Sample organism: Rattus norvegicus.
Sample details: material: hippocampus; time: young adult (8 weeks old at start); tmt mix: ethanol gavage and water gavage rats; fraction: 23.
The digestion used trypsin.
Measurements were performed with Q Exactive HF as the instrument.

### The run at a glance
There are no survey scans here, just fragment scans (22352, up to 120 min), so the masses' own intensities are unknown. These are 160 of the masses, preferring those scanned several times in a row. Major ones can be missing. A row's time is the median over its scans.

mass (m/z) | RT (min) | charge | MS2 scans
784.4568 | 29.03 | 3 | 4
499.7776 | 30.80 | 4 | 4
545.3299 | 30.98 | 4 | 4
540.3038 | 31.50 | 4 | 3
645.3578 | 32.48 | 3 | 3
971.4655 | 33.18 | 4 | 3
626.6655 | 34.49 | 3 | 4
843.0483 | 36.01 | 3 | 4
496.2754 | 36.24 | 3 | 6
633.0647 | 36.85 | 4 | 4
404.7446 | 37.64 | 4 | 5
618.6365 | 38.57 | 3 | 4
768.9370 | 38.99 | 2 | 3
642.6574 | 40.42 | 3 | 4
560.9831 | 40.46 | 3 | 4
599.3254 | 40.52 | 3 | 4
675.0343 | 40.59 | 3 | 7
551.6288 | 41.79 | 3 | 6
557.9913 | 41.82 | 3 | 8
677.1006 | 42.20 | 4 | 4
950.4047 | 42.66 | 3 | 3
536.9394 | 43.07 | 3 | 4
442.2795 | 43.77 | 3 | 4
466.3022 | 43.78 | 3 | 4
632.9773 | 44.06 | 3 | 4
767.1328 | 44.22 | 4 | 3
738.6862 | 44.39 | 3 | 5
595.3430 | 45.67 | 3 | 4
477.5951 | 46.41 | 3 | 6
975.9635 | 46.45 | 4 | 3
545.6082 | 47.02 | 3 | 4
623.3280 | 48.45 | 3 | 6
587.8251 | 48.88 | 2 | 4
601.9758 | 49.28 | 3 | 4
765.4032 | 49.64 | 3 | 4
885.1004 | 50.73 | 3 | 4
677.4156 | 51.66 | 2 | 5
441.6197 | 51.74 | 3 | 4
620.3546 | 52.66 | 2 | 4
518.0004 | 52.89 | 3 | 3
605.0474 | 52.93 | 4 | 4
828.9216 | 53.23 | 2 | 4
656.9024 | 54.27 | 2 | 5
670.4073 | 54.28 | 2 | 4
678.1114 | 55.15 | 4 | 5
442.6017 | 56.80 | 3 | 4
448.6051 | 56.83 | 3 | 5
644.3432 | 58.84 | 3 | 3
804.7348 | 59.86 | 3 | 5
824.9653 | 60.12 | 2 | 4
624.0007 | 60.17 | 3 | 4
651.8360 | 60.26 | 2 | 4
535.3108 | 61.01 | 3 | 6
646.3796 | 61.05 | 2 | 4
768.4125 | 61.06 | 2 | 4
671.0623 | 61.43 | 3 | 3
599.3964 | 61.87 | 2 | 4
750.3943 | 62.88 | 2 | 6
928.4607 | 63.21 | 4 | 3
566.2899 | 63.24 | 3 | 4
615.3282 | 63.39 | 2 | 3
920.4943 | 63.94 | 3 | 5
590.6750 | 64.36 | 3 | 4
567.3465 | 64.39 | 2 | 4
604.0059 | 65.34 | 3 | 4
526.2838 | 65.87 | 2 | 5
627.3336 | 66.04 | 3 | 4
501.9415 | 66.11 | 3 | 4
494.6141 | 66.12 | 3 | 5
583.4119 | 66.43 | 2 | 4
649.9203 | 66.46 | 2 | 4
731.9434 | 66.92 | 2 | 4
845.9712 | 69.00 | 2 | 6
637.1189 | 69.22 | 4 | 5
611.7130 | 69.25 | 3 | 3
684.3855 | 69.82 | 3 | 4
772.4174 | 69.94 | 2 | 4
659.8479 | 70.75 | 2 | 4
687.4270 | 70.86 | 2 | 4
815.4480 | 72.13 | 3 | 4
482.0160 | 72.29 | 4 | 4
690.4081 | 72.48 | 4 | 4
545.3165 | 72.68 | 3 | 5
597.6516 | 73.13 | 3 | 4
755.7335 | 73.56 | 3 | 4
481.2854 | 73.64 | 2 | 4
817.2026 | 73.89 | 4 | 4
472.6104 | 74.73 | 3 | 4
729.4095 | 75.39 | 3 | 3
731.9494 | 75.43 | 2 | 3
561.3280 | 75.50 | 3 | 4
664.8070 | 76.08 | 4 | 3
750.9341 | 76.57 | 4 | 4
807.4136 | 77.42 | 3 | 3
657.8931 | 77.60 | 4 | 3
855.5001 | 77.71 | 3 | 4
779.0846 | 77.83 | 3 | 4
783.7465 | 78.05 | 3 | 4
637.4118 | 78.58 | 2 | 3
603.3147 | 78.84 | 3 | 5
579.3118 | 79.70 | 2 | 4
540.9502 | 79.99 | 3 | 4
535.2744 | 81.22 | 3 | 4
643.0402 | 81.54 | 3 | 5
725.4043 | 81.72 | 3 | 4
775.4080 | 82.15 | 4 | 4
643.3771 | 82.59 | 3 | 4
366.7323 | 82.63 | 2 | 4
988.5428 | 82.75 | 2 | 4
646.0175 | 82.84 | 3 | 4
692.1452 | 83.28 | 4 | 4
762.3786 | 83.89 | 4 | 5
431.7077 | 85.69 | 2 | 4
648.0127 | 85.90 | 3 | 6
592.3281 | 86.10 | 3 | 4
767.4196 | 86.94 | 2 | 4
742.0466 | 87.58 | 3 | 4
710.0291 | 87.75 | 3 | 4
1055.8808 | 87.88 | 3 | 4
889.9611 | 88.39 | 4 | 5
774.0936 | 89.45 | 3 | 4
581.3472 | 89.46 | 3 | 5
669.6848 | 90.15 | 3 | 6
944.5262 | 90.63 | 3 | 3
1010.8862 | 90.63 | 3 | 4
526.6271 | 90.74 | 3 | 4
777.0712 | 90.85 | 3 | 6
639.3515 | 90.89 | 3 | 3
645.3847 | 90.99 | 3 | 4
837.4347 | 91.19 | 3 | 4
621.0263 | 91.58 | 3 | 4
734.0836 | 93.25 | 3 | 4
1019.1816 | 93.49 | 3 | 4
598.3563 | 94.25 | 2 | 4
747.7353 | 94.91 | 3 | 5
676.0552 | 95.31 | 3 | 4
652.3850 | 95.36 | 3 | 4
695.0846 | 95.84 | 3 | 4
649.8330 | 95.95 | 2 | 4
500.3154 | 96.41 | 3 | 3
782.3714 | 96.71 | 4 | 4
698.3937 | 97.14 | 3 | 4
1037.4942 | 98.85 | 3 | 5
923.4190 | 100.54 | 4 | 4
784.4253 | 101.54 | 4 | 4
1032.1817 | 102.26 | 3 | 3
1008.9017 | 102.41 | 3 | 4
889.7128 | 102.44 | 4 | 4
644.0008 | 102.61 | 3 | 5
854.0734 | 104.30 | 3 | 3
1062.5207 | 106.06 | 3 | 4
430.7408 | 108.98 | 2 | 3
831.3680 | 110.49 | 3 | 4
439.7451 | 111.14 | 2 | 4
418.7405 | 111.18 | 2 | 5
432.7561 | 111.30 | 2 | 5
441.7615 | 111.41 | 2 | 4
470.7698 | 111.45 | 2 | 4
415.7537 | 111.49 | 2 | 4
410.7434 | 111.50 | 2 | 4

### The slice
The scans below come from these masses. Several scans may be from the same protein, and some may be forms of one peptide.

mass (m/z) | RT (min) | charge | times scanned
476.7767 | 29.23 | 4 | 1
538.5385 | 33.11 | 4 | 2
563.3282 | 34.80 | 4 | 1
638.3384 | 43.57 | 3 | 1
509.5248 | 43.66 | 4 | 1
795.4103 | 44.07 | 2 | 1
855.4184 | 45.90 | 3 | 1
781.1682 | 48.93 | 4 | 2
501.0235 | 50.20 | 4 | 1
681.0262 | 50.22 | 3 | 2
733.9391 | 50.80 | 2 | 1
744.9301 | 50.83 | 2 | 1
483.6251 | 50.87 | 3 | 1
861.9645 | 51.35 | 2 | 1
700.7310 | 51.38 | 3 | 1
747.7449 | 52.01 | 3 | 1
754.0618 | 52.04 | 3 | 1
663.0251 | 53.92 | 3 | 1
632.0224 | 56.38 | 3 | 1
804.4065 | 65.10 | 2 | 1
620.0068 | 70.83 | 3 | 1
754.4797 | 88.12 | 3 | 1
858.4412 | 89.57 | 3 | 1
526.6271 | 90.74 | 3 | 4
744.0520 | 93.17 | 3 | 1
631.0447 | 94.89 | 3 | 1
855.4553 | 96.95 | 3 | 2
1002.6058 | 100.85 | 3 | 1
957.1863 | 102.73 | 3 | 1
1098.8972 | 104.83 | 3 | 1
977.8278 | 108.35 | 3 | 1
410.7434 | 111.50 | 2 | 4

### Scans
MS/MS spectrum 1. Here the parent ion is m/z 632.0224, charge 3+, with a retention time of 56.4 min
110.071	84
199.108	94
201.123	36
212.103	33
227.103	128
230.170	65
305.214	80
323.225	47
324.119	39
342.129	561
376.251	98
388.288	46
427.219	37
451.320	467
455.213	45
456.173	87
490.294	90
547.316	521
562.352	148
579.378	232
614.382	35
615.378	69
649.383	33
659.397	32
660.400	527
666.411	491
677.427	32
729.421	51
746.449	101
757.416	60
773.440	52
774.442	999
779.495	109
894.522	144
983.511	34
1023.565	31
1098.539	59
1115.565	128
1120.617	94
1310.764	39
Proposed peptide: [TMTpro]-ANGINPEDLSQK[TMTpro]
Reliability: 99%
Not ruled out: none close
Protein: Amyloid-beta A4 precursor protein-binding family A member 2 (Apba2, O35431) (or a close relative)
Ion assignments: [(199.108, "internal PE-CO"), (201.123, "internal LS"), (212.103, "internal NP"), (227.103, "internal PE"), (305.214, "tag ion"), (324.119, "internal PED-H2O"), (342.129, "internal PED"), (376.251, "b1"), (451.320, "y1"), (455.213, "internal PEDL"), (456.173, "internal NPED"), (490.294, "b2"), (547.316, "b3"), (562.352, "y2-NH3"), (579.378, "y2"), (649.383, "y3-NH3"), (660.400, "b4"), (666.411, "y3"), (746.449, "a5"), (757.416, "b5-NH3"), (774.442, "b5"), (779.495, "y4"), (894.522, "y5"), (983.511, "b7-NH3"), (1023.565, "y6"), (1098.539, "b8-NH3"), (1115.565, "b8"), (1120.617, "y7")]

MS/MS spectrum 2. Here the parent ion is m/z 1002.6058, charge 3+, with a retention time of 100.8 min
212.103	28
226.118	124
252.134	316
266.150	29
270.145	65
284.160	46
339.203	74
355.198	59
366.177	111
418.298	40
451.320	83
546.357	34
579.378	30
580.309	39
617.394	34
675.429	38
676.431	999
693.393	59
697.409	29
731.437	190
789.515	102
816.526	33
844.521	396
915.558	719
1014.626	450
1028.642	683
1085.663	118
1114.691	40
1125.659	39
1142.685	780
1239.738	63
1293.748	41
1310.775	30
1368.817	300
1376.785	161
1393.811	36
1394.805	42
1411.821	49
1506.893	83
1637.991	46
Proposed peptide: [TMTpro]-IQANLAINPATLLPSVAPQIPGAK[TMTpro]
Reliability: 99%
Not ruled out: none close
Protein: WASH complex subunit 2 (Washc2, Q80X08)
Ion assignments: [(212.103, "internal NP"), (226.118, "internal PQ"), (252.134, "internal PAT-H2O"), (266.150, "internal PSV-H2O"), (270.145, "internal PAT"), (284.160, "internal PSV"), (339.203, "internal PQI"), (355.198, "internal PSVA"), (418.298, "b1"), (451.320, "y1"), (546.357, "b2"), (579.378, "y3"), (580.309, "internal PSVAPQ"), (617.394, "b3"), (676.431, "y4"), (731.437, "b4"), (789.515, "y5"), (816.526, "a5"), (844.521, "b5"), (915.558, "b6"), (1014.626, "y7"), (1028.642, "b7"), (1085.663, "y8"), (1114.691, "a8"), (1125.659, "b8-NH3"), (1142.685, "b8"), (1239.738, "b9"), (1293.748, "b10-NH3"), (1310.775, "b10"), (1368.817, "y11"), (1393.811, "b11-H2O"), (1394.805, "b11-NH3"), (1411.821, "b11"), (1506.893, "b12-H2O"), (1637.991, "b13")]

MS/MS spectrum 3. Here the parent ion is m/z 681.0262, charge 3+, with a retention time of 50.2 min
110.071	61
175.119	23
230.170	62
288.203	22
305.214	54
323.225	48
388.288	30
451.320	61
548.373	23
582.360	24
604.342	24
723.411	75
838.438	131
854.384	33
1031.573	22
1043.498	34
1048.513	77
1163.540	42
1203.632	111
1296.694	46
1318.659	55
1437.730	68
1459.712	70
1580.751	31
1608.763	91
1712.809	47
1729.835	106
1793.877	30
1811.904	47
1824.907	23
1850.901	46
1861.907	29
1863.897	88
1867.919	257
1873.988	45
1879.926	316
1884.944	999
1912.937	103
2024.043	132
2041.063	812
Proposed peptide: [TMTpro]-RFDDAVVQSDMK[TMTpro] with a sodium ion in place of a proton (+21.982 Da); the site is not settled
Reliability: 40%
Not ruled out: none close
Protein: Heat shock cognate 71 kDa protein (Hspa8, P63018), if the peptide is right
Ion assignments: [(305.214, "tag ion"), (451.320, "y1"), (582.360, "y2"), (723.411, "b3"), (838.438, "b4"), (1203.632, "y8"), (1318.659, "y9"), (1459.712, "b10"), (1580.751, "y11"), (2041.063, "parent")]

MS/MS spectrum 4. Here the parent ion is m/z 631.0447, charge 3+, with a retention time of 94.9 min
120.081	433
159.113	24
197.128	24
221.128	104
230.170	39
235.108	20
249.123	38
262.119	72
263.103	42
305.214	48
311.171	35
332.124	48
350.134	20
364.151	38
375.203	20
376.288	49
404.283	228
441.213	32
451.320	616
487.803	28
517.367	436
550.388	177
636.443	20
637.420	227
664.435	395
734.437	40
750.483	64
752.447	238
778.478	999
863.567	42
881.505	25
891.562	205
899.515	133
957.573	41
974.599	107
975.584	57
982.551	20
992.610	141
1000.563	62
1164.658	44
Proposed peptide: [TMTpro]-VLFNITFDSVK[TMTpro]
Reliability: 99%
Not ruled out: none close
Protein: Synembryn (Ric8a, A0A1L1WKK3)
Ion assignments: [(120.081, "F immonium"), (221.128, "internal TF-CO"), (235.108, "internal FD-CO"), (249.123, "internal TF"), (262.119, "internal FN"), (263.103, "internal FD"), (305.214, "tag ion"), (332.124, "internal FDS-H2O"), (350.134, "internal FDS"), (364.151, "internal TFD"), (375.203, "internal LFN"), (376.288, "a1"), (404.283, "b1"), (451.320, "y1"), (517.367, "b2"), (550.388, "y2"), (636.443, "a3"), (637.420, "y3"), (664.435, "b3"), (734.437, "y4-H2O"), (750.483, "a4"), (752.447, "y4"), (778.478, "b4"), (863.567, "a5"), (881.505, "y5-H2O"), (891.562, "b5"), (899.515, "y5"), (974.599, "b6-H2O"), (975.584, "b6-NH3"), (982.551, "y6-H2O"), (992.610, "b6"), (1000.563, "y6")]

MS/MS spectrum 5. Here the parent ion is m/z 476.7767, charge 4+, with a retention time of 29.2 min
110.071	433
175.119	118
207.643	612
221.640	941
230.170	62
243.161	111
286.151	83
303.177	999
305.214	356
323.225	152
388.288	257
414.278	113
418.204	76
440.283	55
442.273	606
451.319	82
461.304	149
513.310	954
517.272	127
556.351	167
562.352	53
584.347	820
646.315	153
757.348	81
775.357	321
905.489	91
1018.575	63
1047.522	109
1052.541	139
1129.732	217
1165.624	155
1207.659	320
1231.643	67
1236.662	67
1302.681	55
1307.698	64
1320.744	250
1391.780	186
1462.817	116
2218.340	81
Proposed peptide: [TMTpro]-HAALK[TMTpro]EEVDQR
Reliability: 99%
Not ruled out: none close
Protein: Spectrin, beta, non-erythrocytic 4 (Sptbn4, A0A0G2K677)
Ion assignments: [(110.071, "H immonium"), (175.119, "y1"), (221.640, "b1²⁺"), (286.151, "y2-NH3"), (303.177, "y2"), (305.214, "tag ion"), (414.278, "a1"), (418.204, "y3"), (442.273, "b1"), (513.310, "b2"), (517.272, "y4"), (556.351, "a3"), (562.352, "internal K[TMTpro]E"), (584.347, "b3"), (646.315, "y5"), (757.348, "y6-H2O"), (775.357, "y6"), (1129.732, "b5"), (1207.659, "y7"), (1320.744, "y8"), (1391.780, "y9"), (1462.817, "y10")]

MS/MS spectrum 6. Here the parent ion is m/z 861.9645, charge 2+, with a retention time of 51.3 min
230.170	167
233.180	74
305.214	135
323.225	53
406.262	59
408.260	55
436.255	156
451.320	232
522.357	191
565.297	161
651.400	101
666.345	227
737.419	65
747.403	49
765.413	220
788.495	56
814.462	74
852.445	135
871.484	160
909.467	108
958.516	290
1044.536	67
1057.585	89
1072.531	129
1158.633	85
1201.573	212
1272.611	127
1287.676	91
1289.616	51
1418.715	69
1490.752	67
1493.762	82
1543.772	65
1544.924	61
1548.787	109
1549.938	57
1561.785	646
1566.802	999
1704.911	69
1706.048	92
Proposed peptide: [TMTpro]-METVSGYEAK[TMTpro]
Reliability: 99%
Not ruled out: none close
Protein: Ankyrin repeat domain 13 family, member D (Predicted) (Ankrd13d, A6HYX0)
Ion assignments: [(305.214, "tag ion"), (408.260, "a1"), (436.255, "b1"), (451.320, "y1"), (522.357, "y2"), (565.297, "b2"), (651.400, "y3"), (666.345, "b3"), (737.419, "a4"), (747.403, "b4-H2O"), (765.413, "b4"), (814.462, "y4"), (852.445, "b5"), (871.484, "y5"), (909.467, "b6"), (958.516, "y6"), (1044.536, "a7"), (1057.585, "y7"), (1072.531, "b7"), (1158.633, "y8"), (1201.573, "b8"), (1272.611, "b9"), (1287.676, "y9")]

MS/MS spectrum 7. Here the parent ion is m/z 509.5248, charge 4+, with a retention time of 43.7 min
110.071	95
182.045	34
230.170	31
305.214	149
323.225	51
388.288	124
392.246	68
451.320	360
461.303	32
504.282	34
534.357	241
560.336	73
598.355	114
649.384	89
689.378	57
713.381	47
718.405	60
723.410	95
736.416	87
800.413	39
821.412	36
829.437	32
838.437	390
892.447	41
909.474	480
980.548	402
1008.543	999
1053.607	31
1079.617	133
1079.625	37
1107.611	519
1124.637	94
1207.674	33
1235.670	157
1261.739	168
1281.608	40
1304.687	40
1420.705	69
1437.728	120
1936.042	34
Proposed peptide: [TMTpro]-RFDDAVVQSDM[Oxidation]K[TMTpro]
Reliability: 99%
Not ruled out: none close
Protein: Heat shock cognate 71 kDa protein (Hspa8, P63018)
Ion assignments: [(305.214, "tag ion"), (451.320, "y1"), (534.357, "y2-CH4SO"), (598.355, "y2"), (649.384, "y3-CH4SO"), (713.381, "y3"), (723.410, "b3"), (736.416, "y4-CH4SO"), (800.413, "y4"), (821.412, "b4-NH3"), (838.437, "b4"), (892.447, "b5-NH3"), (909.474, "b5"), (980.548, "a6"), (1008.543, "b6"), (1079.617, "a7"), (1107.611, "b7"), (1207.674, "a8"), (1235.670, "b8"), (1304.687, "b9-H2O"), (1420.705, "b10-NH3"), (1437.728, "b10")]

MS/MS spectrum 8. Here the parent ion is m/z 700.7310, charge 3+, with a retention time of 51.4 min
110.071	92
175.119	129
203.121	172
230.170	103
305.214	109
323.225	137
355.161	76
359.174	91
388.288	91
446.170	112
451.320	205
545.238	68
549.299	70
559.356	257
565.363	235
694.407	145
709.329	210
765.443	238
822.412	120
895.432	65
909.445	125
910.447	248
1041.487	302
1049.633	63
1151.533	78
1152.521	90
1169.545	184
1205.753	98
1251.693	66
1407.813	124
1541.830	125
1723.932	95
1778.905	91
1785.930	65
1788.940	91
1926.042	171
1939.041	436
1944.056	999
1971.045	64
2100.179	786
Proposed peptide: [TMTpro]-ATTDSDK[TMTpro]VDLSIAR
Reliability: 70%
Not ruled out: none close
Protein: Fibrinogen beta chain (Fgb, P14480), if the peptide is right
Ion assignments: [(175.119, "y1"), (305.214, "tag ion"), (559.356, "y5"), (895.432, "b6"), (1205.753, "y8"), (1407.813, "y10"), (1541.830, "b9"), (1723.932, "b11-H2O"), (2100.179, "parent")]

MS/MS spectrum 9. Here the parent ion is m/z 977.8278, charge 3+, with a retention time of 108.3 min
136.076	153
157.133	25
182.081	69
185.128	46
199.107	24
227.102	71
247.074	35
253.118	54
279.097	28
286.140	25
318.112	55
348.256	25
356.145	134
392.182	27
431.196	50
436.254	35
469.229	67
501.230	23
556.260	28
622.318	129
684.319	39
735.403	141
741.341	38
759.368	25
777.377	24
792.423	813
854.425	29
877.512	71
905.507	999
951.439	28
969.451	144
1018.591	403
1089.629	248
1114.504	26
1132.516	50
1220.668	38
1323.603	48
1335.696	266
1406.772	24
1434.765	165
Proposed peptide: [TMTpro]-MGELGLLAMDVPEELSGAGLDYLAY
Reliability: 99%
Not ruled out: none close
Protein: Short-chain specific acyl-CoA dehydrogenase, mitochondrial (Acads, P15651)
Ion assignments: [(136.076, "Y immonium"), (157.133, "internal LA-CO"), (182.081, "y1"), (185.128, "internal LA"), (199.107, "internal PE-CO"), (227.102, "internal PE"), (247.074, "internal MD"), (253.118, "y2"), (279.097, "internal DY"), (286.140, "internal GLD"), (318.112, "internal AMD"), (356.145, "internal PEE"), (392.182, "internal LDY"), (431.196, "internal LAMD"), (436.254, "b1"), (469.229, "internal PEEL"), (556.260, "internal PEELS"), (622.318, "b3"), (735.403, "b4"), (792.423, "b5"), (877.512, "a6"), (905.507, "b6"), (1018.591, "b7"), (1089.629, "b8"), (1220.668, "b9"), (1335.696, "b10"), (1406.772, "a11"), (1434.765, "b11")]

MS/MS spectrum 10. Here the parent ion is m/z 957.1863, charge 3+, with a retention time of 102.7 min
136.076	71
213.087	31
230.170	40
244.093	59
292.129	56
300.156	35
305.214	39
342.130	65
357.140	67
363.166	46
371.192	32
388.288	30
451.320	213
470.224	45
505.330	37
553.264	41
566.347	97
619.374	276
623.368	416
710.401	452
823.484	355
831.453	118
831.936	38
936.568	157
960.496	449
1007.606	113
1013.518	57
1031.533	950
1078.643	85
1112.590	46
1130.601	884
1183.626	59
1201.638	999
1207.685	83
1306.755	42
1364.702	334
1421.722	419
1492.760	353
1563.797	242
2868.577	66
Proposed peptide: [TMTpro]-SINPDEAVAYGAAVQ[Deamidated]AAILSGDK[TMTpro]
Reliability: 99%
Not ruled out: none close
Protein: Heat shock cognate 71 kDa protein (Hspa8, P63018)
Ion assignments: [(136.076, "Y immonium"), (213.087, "internal PD"), (292.129, "internal AYG"), (300.156, "internal EAV"), (305.214, "tag ion"), (342.130, "internal PDE"), (363.166, "internal AYGA"), (371.192, "internal EAVA"), (451.320, "y1"), (505.330, "b2"), (566.347, "y2"), (619.374, "b3"), (623.368, "y3"), (710.401, "y4"), (823.484, "y5"), (831.453, "b5"), (936.568, "y6"), (960.496, "b6"), (1007.606, "y7"), (1013.518, "b7-H2O"), (1031.533, "b7"), (1078.643, "y8"), (1112.590, "b8-H2O"), (1130.601, "b8"), (1183.626, "b9-H2O"), (1201.638, "b9"), (1207.685, "y9"), (1306.755, "y10"), (1364.702, "b10"), (1421.722, "b11"), (1492.760, "b12"), (1563.797, "b13")]

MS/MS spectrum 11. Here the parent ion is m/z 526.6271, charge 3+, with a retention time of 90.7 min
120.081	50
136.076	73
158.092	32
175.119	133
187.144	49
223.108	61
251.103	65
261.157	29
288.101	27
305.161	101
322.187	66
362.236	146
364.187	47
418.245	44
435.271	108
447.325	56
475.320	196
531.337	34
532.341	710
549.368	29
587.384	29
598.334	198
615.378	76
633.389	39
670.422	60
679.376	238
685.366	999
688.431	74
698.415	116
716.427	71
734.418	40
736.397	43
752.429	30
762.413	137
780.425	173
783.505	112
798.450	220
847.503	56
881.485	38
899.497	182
Proposed peptide: [TMTpro]-GLGM[Oxidation]TLSYLFR
Reliability: 99%
Not ruled out: none close
Protein: NADH dehydrogenase [ubiquinone] iron-sulfur protein 8, mitochondrial (Ndufs8, A0A8I6AL00)
Ion assignments: [(120.081, "F immonium"), (136.076, "Y immonium"), (158.092, "y1-NH3"), (175.119, "y1"), (223.108, "internal SY-CO"), (251.103, "internal SY"), (261.157, "internal LF"), (305.161, "y2-NH3"), (322.187, "y2"), (362.236, "b1"), (364.187, "internal LSY"), (418.245, "y3-NH3"), (435.271, "y3"), (447.325, "a2"), (475.320, "b2"), (532.341, "b3"), (598.334, "y4"), (615.378, "b4-CH4SO"), (679.376, "b4"), (685.366, "y5"), (716.427, "b5-CH4SO"), (752.429, "a5"), (762.413, "b5-H2O"), (780.425, "b5"), (798.450, "y6"), (881.485, "y7-H2O"), (899.497, "y7")]

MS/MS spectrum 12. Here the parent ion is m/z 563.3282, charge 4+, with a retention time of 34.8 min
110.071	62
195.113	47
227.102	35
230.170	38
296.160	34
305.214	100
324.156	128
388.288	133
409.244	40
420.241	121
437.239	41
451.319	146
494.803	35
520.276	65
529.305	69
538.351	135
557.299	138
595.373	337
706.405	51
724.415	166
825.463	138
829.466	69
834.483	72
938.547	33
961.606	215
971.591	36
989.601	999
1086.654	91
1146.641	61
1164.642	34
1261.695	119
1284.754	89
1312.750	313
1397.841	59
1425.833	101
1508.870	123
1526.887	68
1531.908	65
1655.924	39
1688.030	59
Proposed peptide: [TMTpro]-DHK[TMTpro]PPELTEGSK[TMTpro]
Reliability: 99%
Not ruled out: none close
Protein: WASH complex subunit 2 (Washc2, Q80X08)
Ion assignments: [(110.071, "H immonium"), (195.113, "internal PP"), (227.102, "internal PE"), (305.214, "tag ion"), (324.156, "internal PPE"), (420.241, "b1"), (437.239, "internal PPEL"), (451.319, "y1"), (529.305, "a2"), (538.351, "y2"), (557.299, "b2"), (595.373, "y3"), (706.405, "y4-H2O"), (724.415, "y4"), (825.463, "y5"), (938.547, "y6"), (961.606, "a3"), (971.591, "b3-H2O"), (989.601, "b3"), (1086.654, "b4"), (1146.641, "y8-H2O"), (1164.642, "y8"), (1261.695, "y9"), (1284.754, "a6"), (1312.750, "b6"), (1397.841, "a7"), (1425.833, "b7"), (1508.870, "b8-H2O"), (1526.887, "b8"), (1655.924, "b9")]

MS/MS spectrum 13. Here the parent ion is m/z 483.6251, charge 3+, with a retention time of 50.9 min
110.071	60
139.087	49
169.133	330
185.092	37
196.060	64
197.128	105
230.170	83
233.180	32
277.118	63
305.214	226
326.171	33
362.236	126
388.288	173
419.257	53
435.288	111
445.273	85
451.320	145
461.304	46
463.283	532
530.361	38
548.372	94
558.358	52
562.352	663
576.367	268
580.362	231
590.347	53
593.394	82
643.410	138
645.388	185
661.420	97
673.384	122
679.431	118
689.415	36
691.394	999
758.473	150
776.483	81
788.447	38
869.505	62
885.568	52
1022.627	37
Proposed peptide: [TMTpro]-GTLD[Dehydrated]PVEK[TMTpro]
Reliability: 60%
Not ruled out: [TMTpro]-GTLDPVE[Dehydrated]K[TMTpro] (15%)
These differ only in where the modification sits.
Protein: Heat shock cognate 71 kDa protein (Hspa8, P63018), if the peptide is right
Ion assignments (first sequence): [(169.133, "internal PV-CO"), (197.128, "internal PV"), (305.214, "tag ion"), (326.171, "internal PVE"), (362.236, "b1"), (435.288, "a2"), (445.273, "b2-H2O"), (451.320, "y1"), (463.283, "b2"), (548.372, "a3"), (558.358, "b3-H2O"), (562.352, "y2-H2O"), (576.367, "b3"), (580.362, "y2"), (645.388, "a4"), (661.420, "y3-H2O"), (673.384, "b4"), (679.431, "y3"), (758.473, "y4-H2O"), (776.483, "y4"), (869.505, "b6")]

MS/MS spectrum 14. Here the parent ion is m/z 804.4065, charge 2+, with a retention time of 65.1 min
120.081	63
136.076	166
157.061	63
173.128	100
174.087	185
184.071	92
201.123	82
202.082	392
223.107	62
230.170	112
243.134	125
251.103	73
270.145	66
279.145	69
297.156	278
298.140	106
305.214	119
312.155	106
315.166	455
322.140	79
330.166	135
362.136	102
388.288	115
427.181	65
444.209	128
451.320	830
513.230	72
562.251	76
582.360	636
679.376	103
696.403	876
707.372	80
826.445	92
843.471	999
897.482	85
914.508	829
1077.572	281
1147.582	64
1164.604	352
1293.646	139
Proposed peptide: NSLESYAFNMK[TMTpro]
Reliability: 99%
Not ruled out: none close
Protein: Heat shock cognate 71 kDa protein (Hspa8, P63018)
Ion assignments: [(120.081, "F immonium"), (136.076, "Y immonium"), (173.128, "internal SL-CO"), (174.087, "a2"), (184.071, "b2-H2O"), (201.123, "internal SL"), (202.082, "b2"), (223.107, "internal SY-CO"), (243.134, "internal LE"), (251.103, "internal SY"), (297.156, "b3-H2O"), (298.140, "b3-NH3"), (305.214, "tag ion"), (312.155, "internal SLE-H2O"), (315.166, "b3"), (322.140, "internal SYA"), (330.166, "internal SLE"), (427.181, "b4-NH3"), (444.209, "b4"), (451.320, "y1"), (513.230, "b5-H2O"), (582.360, "y2"), (679.376, "y3-NH3"), (696.403, "y3"), (826.445, "y4-NH3"), (843.471, "y4"), (897.482, "y5-NH3"), (914.508, "y5"), (1077.572, "y6"), (1147.582, "y7-NH3"), (1164.604, "y7"), (1293.646, "y8")]

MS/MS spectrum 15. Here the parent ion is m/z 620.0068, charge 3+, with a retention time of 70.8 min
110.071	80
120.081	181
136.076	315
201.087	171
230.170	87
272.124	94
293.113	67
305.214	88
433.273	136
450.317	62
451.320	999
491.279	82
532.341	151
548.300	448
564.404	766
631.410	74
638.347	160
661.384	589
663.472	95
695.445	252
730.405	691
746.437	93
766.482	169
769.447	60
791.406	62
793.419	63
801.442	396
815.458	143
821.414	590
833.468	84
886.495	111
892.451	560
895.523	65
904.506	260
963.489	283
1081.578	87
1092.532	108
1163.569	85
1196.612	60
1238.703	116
Proposed peptide: [TMTpro]-QDLC[Carbamidomethyl]AAEAMIK[TMTpro]
Reliability: 99%
Not ruled out: none close
Protein: D-ribitol-5-phosphate cytidylyltransferase (Crppa, Q5S6T3)
Ion assignments: [(201.087, "internal AE"), (272.124, "internal AAE"), (305.214, "tag ion"), (433.273, "b1"), (451.320, "y1"), (548.300, "b2"), (564.404, "y2"), (661.384, "b3"), (695.445, "y3"), (766.482, "y4"), (793.419, "a4"), (821.414, "b4"), (892.451, "b5"), (895.523, "y5"), (963.489, "b6"), (1092.532, "b7"), (1163.569, "b8")]

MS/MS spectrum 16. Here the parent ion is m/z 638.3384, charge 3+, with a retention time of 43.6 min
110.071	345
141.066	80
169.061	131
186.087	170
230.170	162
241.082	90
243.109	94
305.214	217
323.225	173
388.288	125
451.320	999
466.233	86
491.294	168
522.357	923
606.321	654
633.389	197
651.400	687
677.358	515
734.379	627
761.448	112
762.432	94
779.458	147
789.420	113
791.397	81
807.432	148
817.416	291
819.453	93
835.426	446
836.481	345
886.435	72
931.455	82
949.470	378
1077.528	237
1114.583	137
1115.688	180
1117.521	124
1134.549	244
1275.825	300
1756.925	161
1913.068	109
Proposed peptide: [TMTpro]-WDAGTNQGQEAK[TMTpro]
Reliability: 99%
Not ruled out: none close
Protein: WASH complex subunit 2 (Washc2, Q80X08)
Ion assignments: [(186.087, "internal QG"), (243.109, "internal NQ"), (305.214, "tag ion"), (451.320, "y1"), (491.294, "b1"), (522.357, "y2"), (606.321, "b2"), (633.389, "y3-H2O"), (651.400, "y3"), (677.358, "b3"), (734.379, "b4"), (761.448, "y4-H2O"), (762.432, "y4-NH3"), (779.458, "y4"), (807.432, "a5"), (817.416, "b5-H2O"), (819.453, "y5-NH3"), (835.426, "b5"), (836.481, "y5"), (931.455, "b6-H2O"), (949.470, "b6"), (1077.528, "b7"), (1117.521, "b8-NH3"), (1134.549, "b8")]

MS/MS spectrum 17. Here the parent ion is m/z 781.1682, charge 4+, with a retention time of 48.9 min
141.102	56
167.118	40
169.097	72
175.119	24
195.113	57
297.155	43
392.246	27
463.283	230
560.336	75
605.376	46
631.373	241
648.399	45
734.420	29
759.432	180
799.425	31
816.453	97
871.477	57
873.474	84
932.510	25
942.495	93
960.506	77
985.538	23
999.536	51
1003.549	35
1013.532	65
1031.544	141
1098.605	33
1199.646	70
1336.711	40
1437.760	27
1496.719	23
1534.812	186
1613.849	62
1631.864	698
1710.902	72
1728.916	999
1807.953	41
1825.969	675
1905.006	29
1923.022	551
Proposed peptide: [TMTpro]-SAPAQGGSAPAPPPPPTHTVQHEGFLLR
Reliability: 99%
Not ruled out: none close
Protein: Spectrin, beta, non-erythrocytic 4 (Sptbn4, A0A0G2K677)
Ion assignments: [(141.102, "internal AP-CO"), (167.118, "internal PP-CO"), (169.097, "internal AP"), (175.119, "y1"), (195.113, "internal PP"), (297.155, "internal PAQ"), (392.246, "b1"), (463.283, "b2"), (560.336, "b3"), (605.376, "y5"), (631.373, "b4"), (734.420, "y6"), (759.432, "b5"), (799.425, "b6-NH3"), (816.453, "b6"), (871.477, "y7"), (873.474, "b7"), (932.510, "a8"), (942.495, "b8-H2O"), (960.506, "b8"), (999.536, "y8"), (1003.549, "a9"), (1013.532, "b9-H2O"), (1031.544, "b9"), (1098.605, "y9"), (1336.711, "y11"), (1437.760, "y12"), (1534.812, "y13"), (1613.849, "y14-H2O"), (1631.864, "y14"), (1710.902, "y15-H2O"), (1728.916, "y15"), (1807.953, "y16-H2O"), (1825.969, "y16"), (1905.006, "b18-H2O")]

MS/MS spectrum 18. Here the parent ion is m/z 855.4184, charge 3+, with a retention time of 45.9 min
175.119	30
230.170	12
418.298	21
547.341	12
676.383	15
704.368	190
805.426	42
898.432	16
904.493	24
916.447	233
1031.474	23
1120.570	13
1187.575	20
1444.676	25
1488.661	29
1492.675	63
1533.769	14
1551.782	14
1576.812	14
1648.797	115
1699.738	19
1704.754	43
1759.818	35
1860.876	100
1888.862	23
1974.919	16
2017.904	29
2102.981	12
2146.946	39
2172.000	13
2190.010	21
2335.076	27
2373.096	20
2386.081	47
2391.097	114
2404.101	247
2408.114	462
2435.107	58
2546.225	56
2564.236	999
Proposed peptide: [TMTpro]-IEEEVSEQERDPDGGAGSLSR
Reliability: 99%
Not ruled out: none close
Protein: KN motif and ankyrin repeat domains 4 (Kank4, D4A6X3)
Ion assignments: [(175.119, "y1"), (418.298, "b1"), (547.341, "b2"), (676.383, "b3"), (704.368, "y8"), (805.426, "b4"), (898.432, "y10-H2O"), (904.493, "b5"), (916.447, "y10"), (1031.474, "y11"), (1120.570, "b7"), (1187.575, "y12"), (1444.676, "y14"), (1533.769, "b10"), (1648.797, "b11"), (1759.818, "y17"), (1860.876, "b13"), (1888.862, "y18"), (1974.919, "b15"), (2017.904, "y19"), (2102.981, "b17"), (2146.946, "y20"), (2172.000, "b18-H2O"), (2190.010, "b18"), (2373.096, "b20-NH3"), (2564.236, "parent")]

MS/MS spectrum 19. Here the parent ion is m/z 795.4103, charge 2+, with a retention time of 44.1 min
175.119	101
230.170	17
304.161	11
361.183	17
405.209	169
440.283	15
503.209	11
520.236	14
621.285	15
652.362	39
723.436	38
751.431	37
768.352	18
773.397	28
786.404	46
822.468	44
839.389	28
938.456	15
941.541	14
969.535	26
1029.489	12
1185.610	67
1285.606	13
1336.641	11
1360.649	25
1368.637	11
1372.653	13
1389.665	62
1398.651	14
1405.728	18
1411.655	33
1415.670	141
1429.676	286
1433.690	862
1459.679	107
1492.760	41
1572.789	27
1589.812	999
Proposed peptide: [TMTpro]-PSYVAFTDTER
Reliability: 99%
Not ruled out: none close
Protein: Heat shock cognate 71 kDa protein (Hspa8, P63018) (or a close relative)
Ion assignments: [(175.119, "y1"), (304.161, "y2"), (405.209, "y3"), (503.209, "y4-NH3"), (520.236, "y4"), (621.285, "y5"), (652.362, "b3"), (723.436, "a4"), (751.431, "b4"), (768.352, "y6"), (786.404, "parent-H2O²⁺"), (822.468, "b5"), (839.389, "y7"), (938.456, "y8"), (941.541, "a6"), (969.535, "b6"), (1185.610, "b8"), (1589.812, "parent")]

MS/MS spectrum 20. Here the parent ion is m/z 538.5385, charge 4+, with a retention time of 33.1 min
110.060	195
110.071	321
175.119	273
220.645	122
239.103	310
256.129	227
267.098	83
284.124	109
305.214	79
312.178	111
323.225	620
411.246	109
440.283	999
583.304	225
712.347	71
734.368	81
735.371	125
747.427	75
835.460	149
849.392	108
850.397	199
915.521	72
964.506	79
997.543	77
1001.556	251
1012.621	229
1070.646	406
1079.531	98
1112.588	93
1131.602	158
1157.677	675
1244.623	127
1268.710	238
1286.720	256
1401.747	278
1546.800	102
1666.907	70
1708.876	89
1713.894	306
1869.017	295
Proposed peptide: no confident match

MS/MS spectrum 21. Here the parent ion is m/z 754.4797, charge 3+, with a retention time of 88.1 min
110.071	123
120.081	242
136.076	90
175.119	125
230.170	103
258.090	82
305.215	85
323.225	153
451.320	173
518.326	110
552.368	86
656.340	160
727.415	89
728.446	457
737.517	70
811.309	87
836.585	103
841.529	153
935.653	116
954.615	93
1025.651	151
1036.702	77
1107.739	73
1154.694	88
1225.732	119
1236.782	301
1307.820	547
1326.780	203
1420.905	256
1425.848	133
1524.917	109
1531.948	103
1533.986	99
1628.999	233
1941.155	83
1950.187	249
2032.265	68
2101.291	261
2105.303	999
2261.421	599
Proposed peptide: [TMTpro]-K[TMTpro]VVTAEAIIPFPLVR
Reliability: 99%
Not ruled out: none close
Protein: Misato mitochondrial distribution and morphology regulator 1 (Msto1, A0A8I6AIT8)
Ion assignments: [(120.081, "F immonium"), (175.119, "y1"), (305.215, "tag ion"), (728.446, "y6"), (737.517, "b1"), (836.585, "b2"), (841.529, "y7"), (935.653, "b3"), (954.615, "y8"), (1025.651, "y9"), (1036.702, "b4"), (1107.739, "b5"), (1154.694, "y10"), (1225.732, "y11"), (1236.782, "b6"), (1307.820, "b7"), (1326.780, "y12"), (1420.905, "b8"), (1425.848, "y13"), (1524.917, "y14"), (1533.986, "b9"), (2261.421, "parent")]

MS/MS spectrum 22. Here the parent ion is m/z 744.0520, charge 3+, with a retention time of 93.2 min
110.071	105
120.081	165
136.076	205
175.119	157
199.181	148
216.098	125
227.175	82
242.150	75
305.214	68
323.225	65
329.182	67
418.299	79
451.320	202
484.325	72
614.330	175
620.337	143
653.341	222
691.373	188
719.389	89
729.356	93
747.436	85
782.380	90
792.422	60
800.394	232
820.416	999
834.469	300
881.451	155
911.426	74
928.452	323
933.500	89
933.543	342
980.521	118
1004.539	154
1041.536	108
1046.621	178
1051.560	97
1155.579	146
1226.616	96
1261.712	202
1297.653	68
Proposed peptide: [TMTpro]-WEAEIAANIQADYLYR
Reliability: 99%
Not ruled out: none close
Protein: NADH dehydrogenase [ubiquinone] iron-sulfur protein 8, mitochondrial (Ndufs8, A0A8I6AL00)
Ion assignments: [(136.076, "Y immonium"), (175.119, "y1"), (242.150, "internal IQ"), (305.214, "tag ion"), (614.330, "y4"), (620.337, "b2"), (691.373, "b3"), (729.356, "y5"), (782.380, "y6-H2O"), (792.422, "a4"), (800.394, "y6"), (820.416, "b4"), (911.426, "y7-NH3"), (928.452, "y7"), (933.500, "b5"), (1004.539, "b6"), (1041.536, "y8"), (1155.579, "y9"), (1226.616, "y10"), (1297.653, "y11")]

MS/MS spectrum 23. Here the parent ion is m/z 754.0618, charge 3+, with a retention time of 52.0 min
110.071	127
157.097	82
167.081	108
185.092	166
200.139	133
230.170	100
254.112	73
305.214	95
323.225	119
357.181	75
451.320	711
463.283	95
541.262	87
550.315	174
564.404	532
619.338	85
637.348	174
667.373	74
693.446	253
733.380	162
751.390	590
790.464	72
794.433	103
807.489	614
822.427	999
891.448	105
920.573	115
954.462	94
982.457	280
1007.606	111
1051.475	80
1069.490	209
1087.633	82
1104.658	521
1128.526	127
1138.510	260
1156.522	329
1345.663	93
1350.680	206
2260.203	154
Proposed peptide: [TMTpro]-GTSSNAC[Carbamidomethyl]SSPSINELK[TMTpro]
Reliability: 99%
Not ruled out: none close
Protein: ADP-ribosyl cyclase/cyclic ADP-ribose hydrolase 1 (Cd38, Q64244)
Ion assignments: [(157.097, "internal SP-CO"), (167.081, "internal SP-H2O"), (185.092, "internal SP"), (305.214, "tag ion"), (451.320, "y1"), (463.283, "b2"), (541.262, "internal PSINE"), (550.315, "b3"), (564.404, "y2"), (619.338, "b4-H2O"), (637.348, "b4"), (693.446, "y3"), (733.380, "b5-H2O"), (751.390, "b5"), (790.464, "y4-NH3"), (794.433, "a6"), (807.489, "y4"), (822.427, "b6"), (920.573, "y5"), (954.462, "a7"), (982.457, "b7"), (1007.606, "y6"), (1051.475, "b8-H2O"), (1069.490, "b8"), (1087.633, "y7-NH3"), (1104.658, "y7"), (1128.526, "a9"), (1138.510, "b9-H2O"), (1156.522, "b9")]

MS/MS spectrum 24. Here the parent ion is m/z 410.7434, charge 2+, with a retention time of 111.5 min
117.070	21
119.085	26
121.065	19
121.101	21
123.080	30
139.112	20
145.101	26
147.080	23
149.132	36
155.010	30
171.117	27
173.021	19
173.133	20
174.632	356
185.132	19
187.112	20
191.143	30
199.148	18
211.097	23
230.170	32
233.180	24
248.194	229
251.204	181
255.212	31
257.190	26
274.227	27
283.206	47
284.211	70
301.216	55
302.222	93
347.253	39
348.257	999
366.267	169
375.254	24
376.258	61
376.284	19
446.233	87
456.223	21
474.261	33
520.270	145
Proposed peptide: none found

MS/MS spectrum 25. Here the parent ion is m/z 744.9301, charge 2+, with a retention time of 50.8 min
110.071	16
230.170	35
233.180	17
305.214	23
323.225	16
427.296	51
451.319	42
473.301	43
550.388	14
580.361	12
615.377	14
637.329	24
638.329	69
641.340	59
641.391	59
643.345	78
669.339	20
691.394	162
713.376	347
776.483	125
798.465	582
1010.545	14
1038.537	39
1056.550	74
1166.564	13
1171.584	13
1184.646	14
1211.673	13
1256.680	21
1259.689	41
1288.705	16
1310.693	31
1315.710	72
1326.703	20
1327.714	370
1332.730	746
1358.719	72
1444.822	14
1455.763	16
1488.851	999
Proposed peptide: no confident match

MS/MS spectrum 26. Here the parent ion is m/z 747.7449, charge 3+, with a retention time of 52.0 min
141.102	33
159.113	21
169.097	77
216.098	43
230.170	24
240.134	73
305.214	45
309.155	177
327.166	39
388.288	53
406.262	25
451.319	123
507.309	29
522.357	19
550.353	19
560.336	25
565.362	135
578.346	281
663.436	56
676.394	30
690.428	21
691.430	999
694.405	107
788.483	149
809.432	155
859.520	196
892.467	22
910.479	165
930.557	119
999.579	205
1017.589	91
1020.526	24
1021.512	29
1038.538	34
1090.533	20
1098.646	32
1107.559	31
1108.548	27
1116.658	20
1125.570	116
Proposed peptide: [TMTpro]-TTALPAASVSQTDENK[TMTpro]
Reliability: 99%
Not ruled out: none close
Protein: WASH complex subunit 2 (Washc2, Q80X08)
Ion assignments: [(141.102, "internal PA-CO"), (169.097, "internal PA"), (216.098, "internal SQ"), (240.134, "internal PAA"), (305.214, "tag ion"), (327.166, "internal PAAS"), (406.262, "b1"), (451.319, "y1"), (507.309, "b2"), (550.353, "a3"), (560.336, "b3-H2O"), (565.362, "y2"), (578.346, "b3"), (663.436, "a4"), (676.394, "y3-H2O"), (691.430, "b4"), (694.405, "y3"), (788.483, "b5"), (809.432, "y4"), (859.520, "b6"), (892.467, "y5-H2O"), (910.479, "y5"), (930.557, "b7"), (999.579, "b8-H2O"), (1017.589, "b8"), (1020.526, "y6-H2O"), (1021.512, "y6-NH3"), (1038.538, "y6"), (1098.646, "b9-H2O"), (1107.559, "y7-H2O"), (1108.548, "y7-NH3"), (1116.658, "b9"), (1125.570, "y7")]

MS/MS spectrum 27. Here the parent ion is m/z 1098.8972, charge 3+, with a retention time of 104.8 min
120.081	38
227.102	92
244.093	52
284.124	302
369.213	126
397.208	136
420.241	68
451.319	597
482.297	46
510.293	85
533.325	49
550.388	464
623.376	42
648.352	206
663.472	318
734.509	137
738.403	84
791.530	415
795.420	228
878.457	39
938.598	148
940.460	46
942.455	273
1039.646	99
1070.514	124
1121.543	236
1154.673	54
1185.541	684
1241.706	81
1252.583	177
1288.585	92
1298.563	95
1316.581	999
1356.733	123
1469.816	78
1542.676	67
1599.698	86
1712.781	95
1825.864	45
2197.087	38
Proposed peptide: [TMTpro]-DLDFM[Oxidation]QDMPEGLLLDSDTFGALVK[TMTpro]
Reliability: 99%
Not ruled out: none close
Protein: Phosphatidylinositol 4-phosphate 5-kinase type-1 gamma (Pip5k1c, Q5I6B8)
Ion assignments: [(120.081, "F immonium"), (227.102, "internal PE"), (244.093, "internal QD"), (284.124, "internal PEG"), (397.208, "internal PEGL"), (420.241, "b1"), (451.319, "y1"), (510.293, "internal PEGLL"), (533.325, "b2"), (550.388, "y2"), (623.376, "internal PEGLLL"), (648.352, "b3"), (663.472, "y3"), (734.509, "y4"), (791.530, "y5"), (795.420, "b4"), (878.457, "b5-CH4SO"), (938.598, "y6"), (942.455, "b5"), (1039.646, "y7"), (1070.514, "b6"), (1121.543, "b7-CH4SO"), (1154.673, "y8"), (1185.541, "b7"), (1241.706, "y9"), (1252.583, "b8-CH4SO"), (1288.585, "a8"), (1298.563, "b8-H2O"), (1316.581, "b8"), (1356.733, "y10"), (1469.816, "y11"), (1542.676, "b10"), (1599.698, "b11"), (1712.781, "b12"), (1825.864, "b13")]

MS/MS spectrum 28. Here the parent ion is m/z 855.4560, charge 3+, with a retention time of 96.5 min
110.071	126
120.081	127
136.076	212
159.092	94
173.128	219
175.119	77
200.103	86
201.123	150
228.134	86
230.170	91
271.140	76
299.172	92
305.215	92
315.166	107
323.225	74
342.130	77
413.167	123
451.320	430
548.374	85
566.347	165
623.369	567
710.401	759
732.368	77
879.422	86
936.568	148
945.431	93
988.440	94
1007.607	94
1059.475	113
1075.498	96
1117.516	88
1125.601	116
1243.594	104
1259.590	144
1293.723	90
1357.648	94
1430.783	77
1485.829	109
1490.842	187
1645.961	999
Against scan 10, the neutral mass is about 305.19 Da lighter. Shared peaks include scan 10's y1, y2, y3, y4, y6 and y7.
Proposed peptide: SINPDEAVAYGAAVQAAILSGDK[TMTpro]
Reliability: 90%
Not ruled out: none close
Protein: Heat shock cognate 71 kDa protein (Hspa8, P63018)
Ion assignments: [(136.076, "Y immonium"), (173.128, "a2"), (200.103, "internal QA"), (201.123, "b2"), (228.134, "internal IN"), (271.140, "internal QAA"), (299.172, "internal AVQ"), (305.215, "tag ion"), (315.166, "b3"), (342.130, "internal PDE"), (413.167, "internal PDEA"), (451.320, "y1"), (566.347, "y2"), (623.369, "y3"), (710.401, "y4"), (879.422, "b9-H2O"), (936.568, "y6"), (1007.607, "y7"), (1117.516, "b11"), (1125.601, "y20²⁺"), (1259.590, "b13")]

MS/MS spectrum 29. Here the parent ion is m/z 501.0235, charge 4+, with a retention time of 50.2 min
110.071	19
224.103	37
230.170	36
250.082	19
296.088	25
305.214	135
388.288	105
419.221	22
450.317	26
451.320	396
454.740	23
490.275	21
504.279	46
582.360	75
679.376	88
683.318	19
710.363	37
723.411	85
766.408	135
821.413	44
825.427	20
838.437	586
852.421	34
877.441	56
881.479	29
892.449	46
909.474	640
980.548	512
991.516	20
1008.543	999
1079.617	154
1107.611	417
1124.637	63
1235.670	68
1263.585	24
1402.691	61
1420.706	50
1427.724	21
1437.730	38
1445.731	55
Compared with scan 7, the neutral mass is about 34.01 Da lighter. Recurring here: scan 7's b3, b4, b5, b6, b7, b8 and y1. Shifted by that mass: that scan's y3 to 679.376, y4 to 766.408.
Proposed peptide: [TMTpro]-RFDDAVVQSD[Dehydrated]MK[TMTpro]
Reliability: 70%
Not ruled out: [TMTpro]-RFDDAVVQS[Dehydrated]DMK[TMTpro] (15%)
These differ only in where the modification sits.
Protein: Heat shock cognate 71 kDa protein (Hspa8, P63018)
Ion assignments (first sequence): [(305.214, "tag ion"), (451.320, "y1"), (582.360, "y2"), (679.376, "y3"), (710.363, "b10²⁺"), (723.411, "b3"), (766.408, "y4"), (821.413, "b4-NH3"), (838.437, "b4"), (877.441, "y5-NH3"), (881.479, "a5"), (892.449, "b5-NH3"), (909.474, "b5"), (980.548, "a6"), (991.516, "b6-NH3"), (1008.543, "b6"), (1079.617, "a7"), (1107.611, "b7"), (1235.670, "b8"), (1402.691, "b10-NH3")]

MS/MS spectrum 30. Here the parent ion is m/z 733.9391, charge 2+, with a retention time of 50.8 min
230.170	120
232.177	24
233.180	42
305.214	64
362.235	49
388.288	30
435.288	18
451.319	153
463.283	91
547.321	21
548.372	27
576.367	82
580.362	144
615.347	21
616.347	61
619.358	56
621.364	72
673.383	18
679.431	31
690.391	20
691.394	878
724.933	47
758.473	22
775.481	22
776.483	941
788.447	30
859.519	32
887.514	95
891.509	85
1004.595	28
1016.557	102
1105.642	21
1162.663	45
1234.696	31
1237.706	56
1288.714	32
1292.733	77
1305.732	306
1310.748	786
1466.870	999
Proposed peptide: [TMTpro]-GTLDPVEK[TMTpro]
Reliability: 99%
Not ruled out: none close
Protein: Heat shock cognate 71 kDa protein (Hspa8, P63018)
Ion assignments: [(305.214, "tag ion"), (362.235, "b1"), (435.288, "a2"), (451.319, "y1"), (463.283, "b2"), (548.372, "a3"), (576.367, "b3"), (580.362, "y2"), (673.383, "b4-H2O"), (679.431, "y3"), (691.394, "b4"), (724.933, "parent-H2O²⁺"), (758.473, "y4-H2O"), (776.483, "y4"), (788.447, "b5"), (859.519, "a6"), (887.514, "b6"), (891.509, "y5"), (1004.595, "y6"), (1016.557, "b7"), (1105.642, "y7"), (1466.870, "parent")]

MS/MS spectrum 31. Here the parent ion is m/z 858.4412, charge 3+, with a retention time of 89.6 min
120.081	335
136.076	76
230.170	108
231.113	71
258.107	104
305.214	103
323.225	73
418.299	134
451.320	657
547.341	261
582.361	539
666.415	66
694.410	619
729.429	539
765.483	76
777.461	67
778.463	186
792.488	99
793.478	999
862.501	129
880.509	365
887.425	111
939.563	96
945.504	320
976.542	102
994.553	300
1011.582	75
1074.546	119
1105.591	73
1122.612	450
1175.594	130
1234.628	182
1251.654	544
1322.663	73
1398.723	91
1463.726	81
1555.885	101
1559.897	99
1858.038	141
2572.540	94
Proposed peptide: [TMTpro]-LEFVSNQEFTESEFMK[TMTpro]
Reliability: 99%
Not ruled out: none close
Protein: RNA polymerase-associated protein RTF1 homolog (Rtf1, A0A8I6AGX2)
Ion assignments: [(120.081, "F immonium"), (258.107, "internal QE"), (305.214, "tag ion"), (418.299, "b1"), (451.320, "y1"), (547.341, "b2"), (582.361, "y2"), (666.415, "a3"), (694.410, "b3"), (729.429, "y3"), (765.483, "a4"), (793.478, "b4"), (862.501, "b5-H2O"), (880.509, "b5"), (945.504, "y5"), (976.542, "b6-H2O"), (994.553, "b6"), (1074.546, "y6"), (1105.591, "b7-NH3"), (1122.612, "b7"), (1175.594, "y7"), (1234.628, "b8-NH3"), (1251.654, "b8"), (1322.663, "y8"), (1398.723, "b9")]

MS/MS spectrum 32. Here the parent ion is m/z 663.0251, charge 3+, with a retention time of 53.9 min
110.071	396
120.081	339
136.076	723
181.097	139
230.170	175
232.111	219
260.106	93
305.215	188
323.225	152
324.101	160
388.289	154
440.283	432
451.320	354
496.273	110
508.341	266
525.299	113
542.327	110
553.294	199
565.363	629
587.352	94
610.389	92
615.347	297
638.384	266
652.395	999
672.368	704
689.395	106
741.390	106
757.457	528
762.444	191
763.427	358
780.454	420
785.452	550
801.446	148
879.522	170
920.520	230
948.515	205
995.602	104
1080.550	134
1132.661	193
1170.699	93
Proposed peptide: [TMTpro]-FYGLYC[Carbamidomethyl]VQSGGK[TMTpro]
Reliability: 99%
Not ruled out: none close
Protein: Phosphatidylinositol 4-phosphate 5-kinase type-1 gamma (Pip5k1c, Q5I6B8)
Ion assignments: [(120.081, "F immonium"), (136.076, "Y immonium"), (232.111, "internal C[Carbamidomethyl]V-CO"), (260.106, "internal C[Carbamidomethyl]V"), (305.215, "tag ion"), (324.101, "internal YC[Carbamidomethyl]"), (451.320, "y1"), (508.341, "y2"), (565.363, "y3"), (587.352, "a2"), (615.347, "b2"), (652.395, "y4"), (672.368, "b3"), (757.457, "a4"), (762.444, "y5-H2O"), (763.427, "y5-NH3"), (780.454, "y5"), (785.452, "b4"), (879.522, "y6"), (920.520, "a5"), (948.515, "b5")]

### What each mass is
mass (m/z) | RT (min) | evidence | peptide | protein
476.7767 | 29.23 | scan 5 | [TMTpro]-HAALK[TMTpro]EEVDQR | Sptbn4
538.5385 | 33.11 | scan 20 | not assigned | -
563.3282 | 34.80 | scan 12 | [TMTpro]-DHK[TMTpro]PPELTEGSK[TMTpro] | Washc2
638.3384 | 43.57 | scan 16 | [TMTpro]-WDAGTNQGQEAK[TMTpro] | Washc2
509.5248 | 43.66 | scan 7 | [TMTpro]-RFDDAVVQSDM[Oxidation]K[TMTpro] | Hspa8
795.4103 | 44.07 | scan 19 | [TMTpro]-PSYVAFTDTER | Hspa8 (or a close relative)
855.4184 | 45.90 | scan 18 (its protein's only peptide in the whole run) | [TMTpro]-IEEEVSEQERDPDGGAGSLSR | Kank4 (rests on one peptide)
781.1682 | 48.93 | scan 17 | [TMTpro]-SAPAQGGSAPAPPPPPTHTVQHEGFLLR | Sptbn4
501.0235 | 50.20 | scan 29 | [TMTpro]-RFDDAVVQSD[Dehydrated]MK[TMTpro] (site uncertain) | Hspa8
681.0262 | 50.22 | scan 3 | [TMTpro]-RFDDAVVQSDMK[TMTpro] plus a sodium ion in place of a proton (+21.982 Da), site not determined (only a guess) | Hspa8, if the peptide is right
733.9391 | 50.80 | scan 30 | [TMTpro]-GTLDPVEK[TMTpro] | Hspa8
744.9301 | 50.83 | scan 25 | not assigned | -
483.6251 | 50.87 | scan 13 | [TMTpro]-GTLD[Dehydrated]PVEK[TMTpro] (uncertain) | Hspa8, if the peptide is right
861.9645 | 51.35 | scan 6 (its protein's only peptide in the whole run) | [TMTpro]-METVSGYEAK[TMTpro] | Ankrd13d (rests on one peptide)
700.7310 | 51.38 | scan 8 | [TMTpro]-ATTDSDK[TMTpro]VDLSIAR (uncertain) | Fgb, if the peptide is right
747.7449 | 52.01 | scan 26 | [TMTpro]-TTALPAASVSQTDENK[TMTpro] | Washc2
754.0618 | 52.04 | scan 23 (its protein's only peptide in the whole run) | [TMTpro]-GTSSNAC[Carbamidomethyl]SSPSINELK[TMTpro] | Cd38 (rests on one peptide)
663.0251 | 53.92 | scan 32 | [TMTpro]-FYGLYC[Carbamidomethyl]VQSGGK[TMTpro] | Pip5k1c
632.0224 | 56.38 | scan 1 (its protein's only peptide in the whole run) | [TMTpro]-ANGINPEDLSQK[TMTpro] | Apba2 (or a close relative) (rests on one peptide)
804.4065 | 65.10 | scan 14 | NSLESYAFNMK[TMTpro] | Hspa8
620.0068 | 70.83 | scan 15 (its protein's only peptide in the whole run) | [TMTpro]-QDLC[Carbamidomethyl]AAEAMIK[TMTpro] | Crppa (rests on one peptide)
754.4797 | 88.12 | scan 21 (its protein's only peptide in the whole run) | [TMTpro]-K[TMTpro]VVTAEAIIPFPLVR | Msto1 (rests on one peptide)
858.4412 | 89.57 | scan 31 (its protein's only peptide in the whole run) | [TMTpro]-LEFVSNQEFTESEFMK[TMTpro] | Rtf1 (rests on one peptide)
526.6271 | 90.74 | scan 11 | [TMTpro]-GLGM[Oxidation]TLSYLFR | Ndufs8
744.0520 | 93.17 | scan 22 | [TMTpro]-WEAEIAANIQADYLYR | Ndufs8
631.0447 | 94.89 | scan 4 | [TMTpro]-VLFNITFDSVK[TMTpro] | Ric8a
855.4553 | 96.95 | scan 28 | SINPDEAVAYGAAVQAAILSGDK[TMTpro] | Hspa8
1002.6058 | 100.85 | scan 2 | [TMTpro]-IQANLAINPATLLPSVAPQIPGAK[TMTpro] | Washc2
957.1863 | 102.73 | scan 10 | [TMTpro]-SINPDEAVAYGAAVQ[Deamidated]AAILSGDK[TMTpro] | Hspa8
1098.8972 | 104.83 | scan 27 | [TMTpro]-DLDFM[Oxidation]QDMPEGLLLDSDTFGALVK[TMTpro] | Pip5k1c
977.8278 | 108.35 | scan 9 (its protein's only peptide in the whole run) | [TMTpro]-MGELGLLAMDVPEELSGAGLDYLAY | Acads (rests on one peptide)
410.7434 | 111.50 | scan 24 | not assigned | -

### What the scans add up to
- Scans 2, 12, 16 and 26: 4 peptides of WASH complex subunit 2 (Washc2, Q80X08). These scans cover residues 487-502, 637-648, 903-914 and 945-968 of its 1328 residues.
- Scans 5 and 17: 2 peptides of Spectrin, beta, non-erythrocytic 4 (Sptbn4, A0A0G2K677). These scans cover residues 1176-1186 and 2445-2472 of its 2609 residues.
- Scans 7, 10, 14, 19, 28, 29 and 30: 5 peptides of Heat shock cognate 71 kDa protein (Hspa8, P63018). These scans cover residues 39-49, 77-88, 312-319, 362-384 and 540-550 of its 646 residues. 1 of the peptides could also come from a close relative. Scans 3 and 13 may belong here too.
- Scans 11 and 22: 2 peptides of NADH dehydrogenase [ubiquinone] iron-sulfur protein 8, mitochondrial (Ndufs8, A0A8I6AL00). These scans cover residues 96-106 and 224-239 of its 239 residues.
- Scans 27 and 32: 2 peptides of Phosphatidylinositol 4-phosphate 5-kinase type-1 gamma (Pip5k1c, Q5I6B8). These scans cover residues 220-231 and 277-300 of its 688 residues.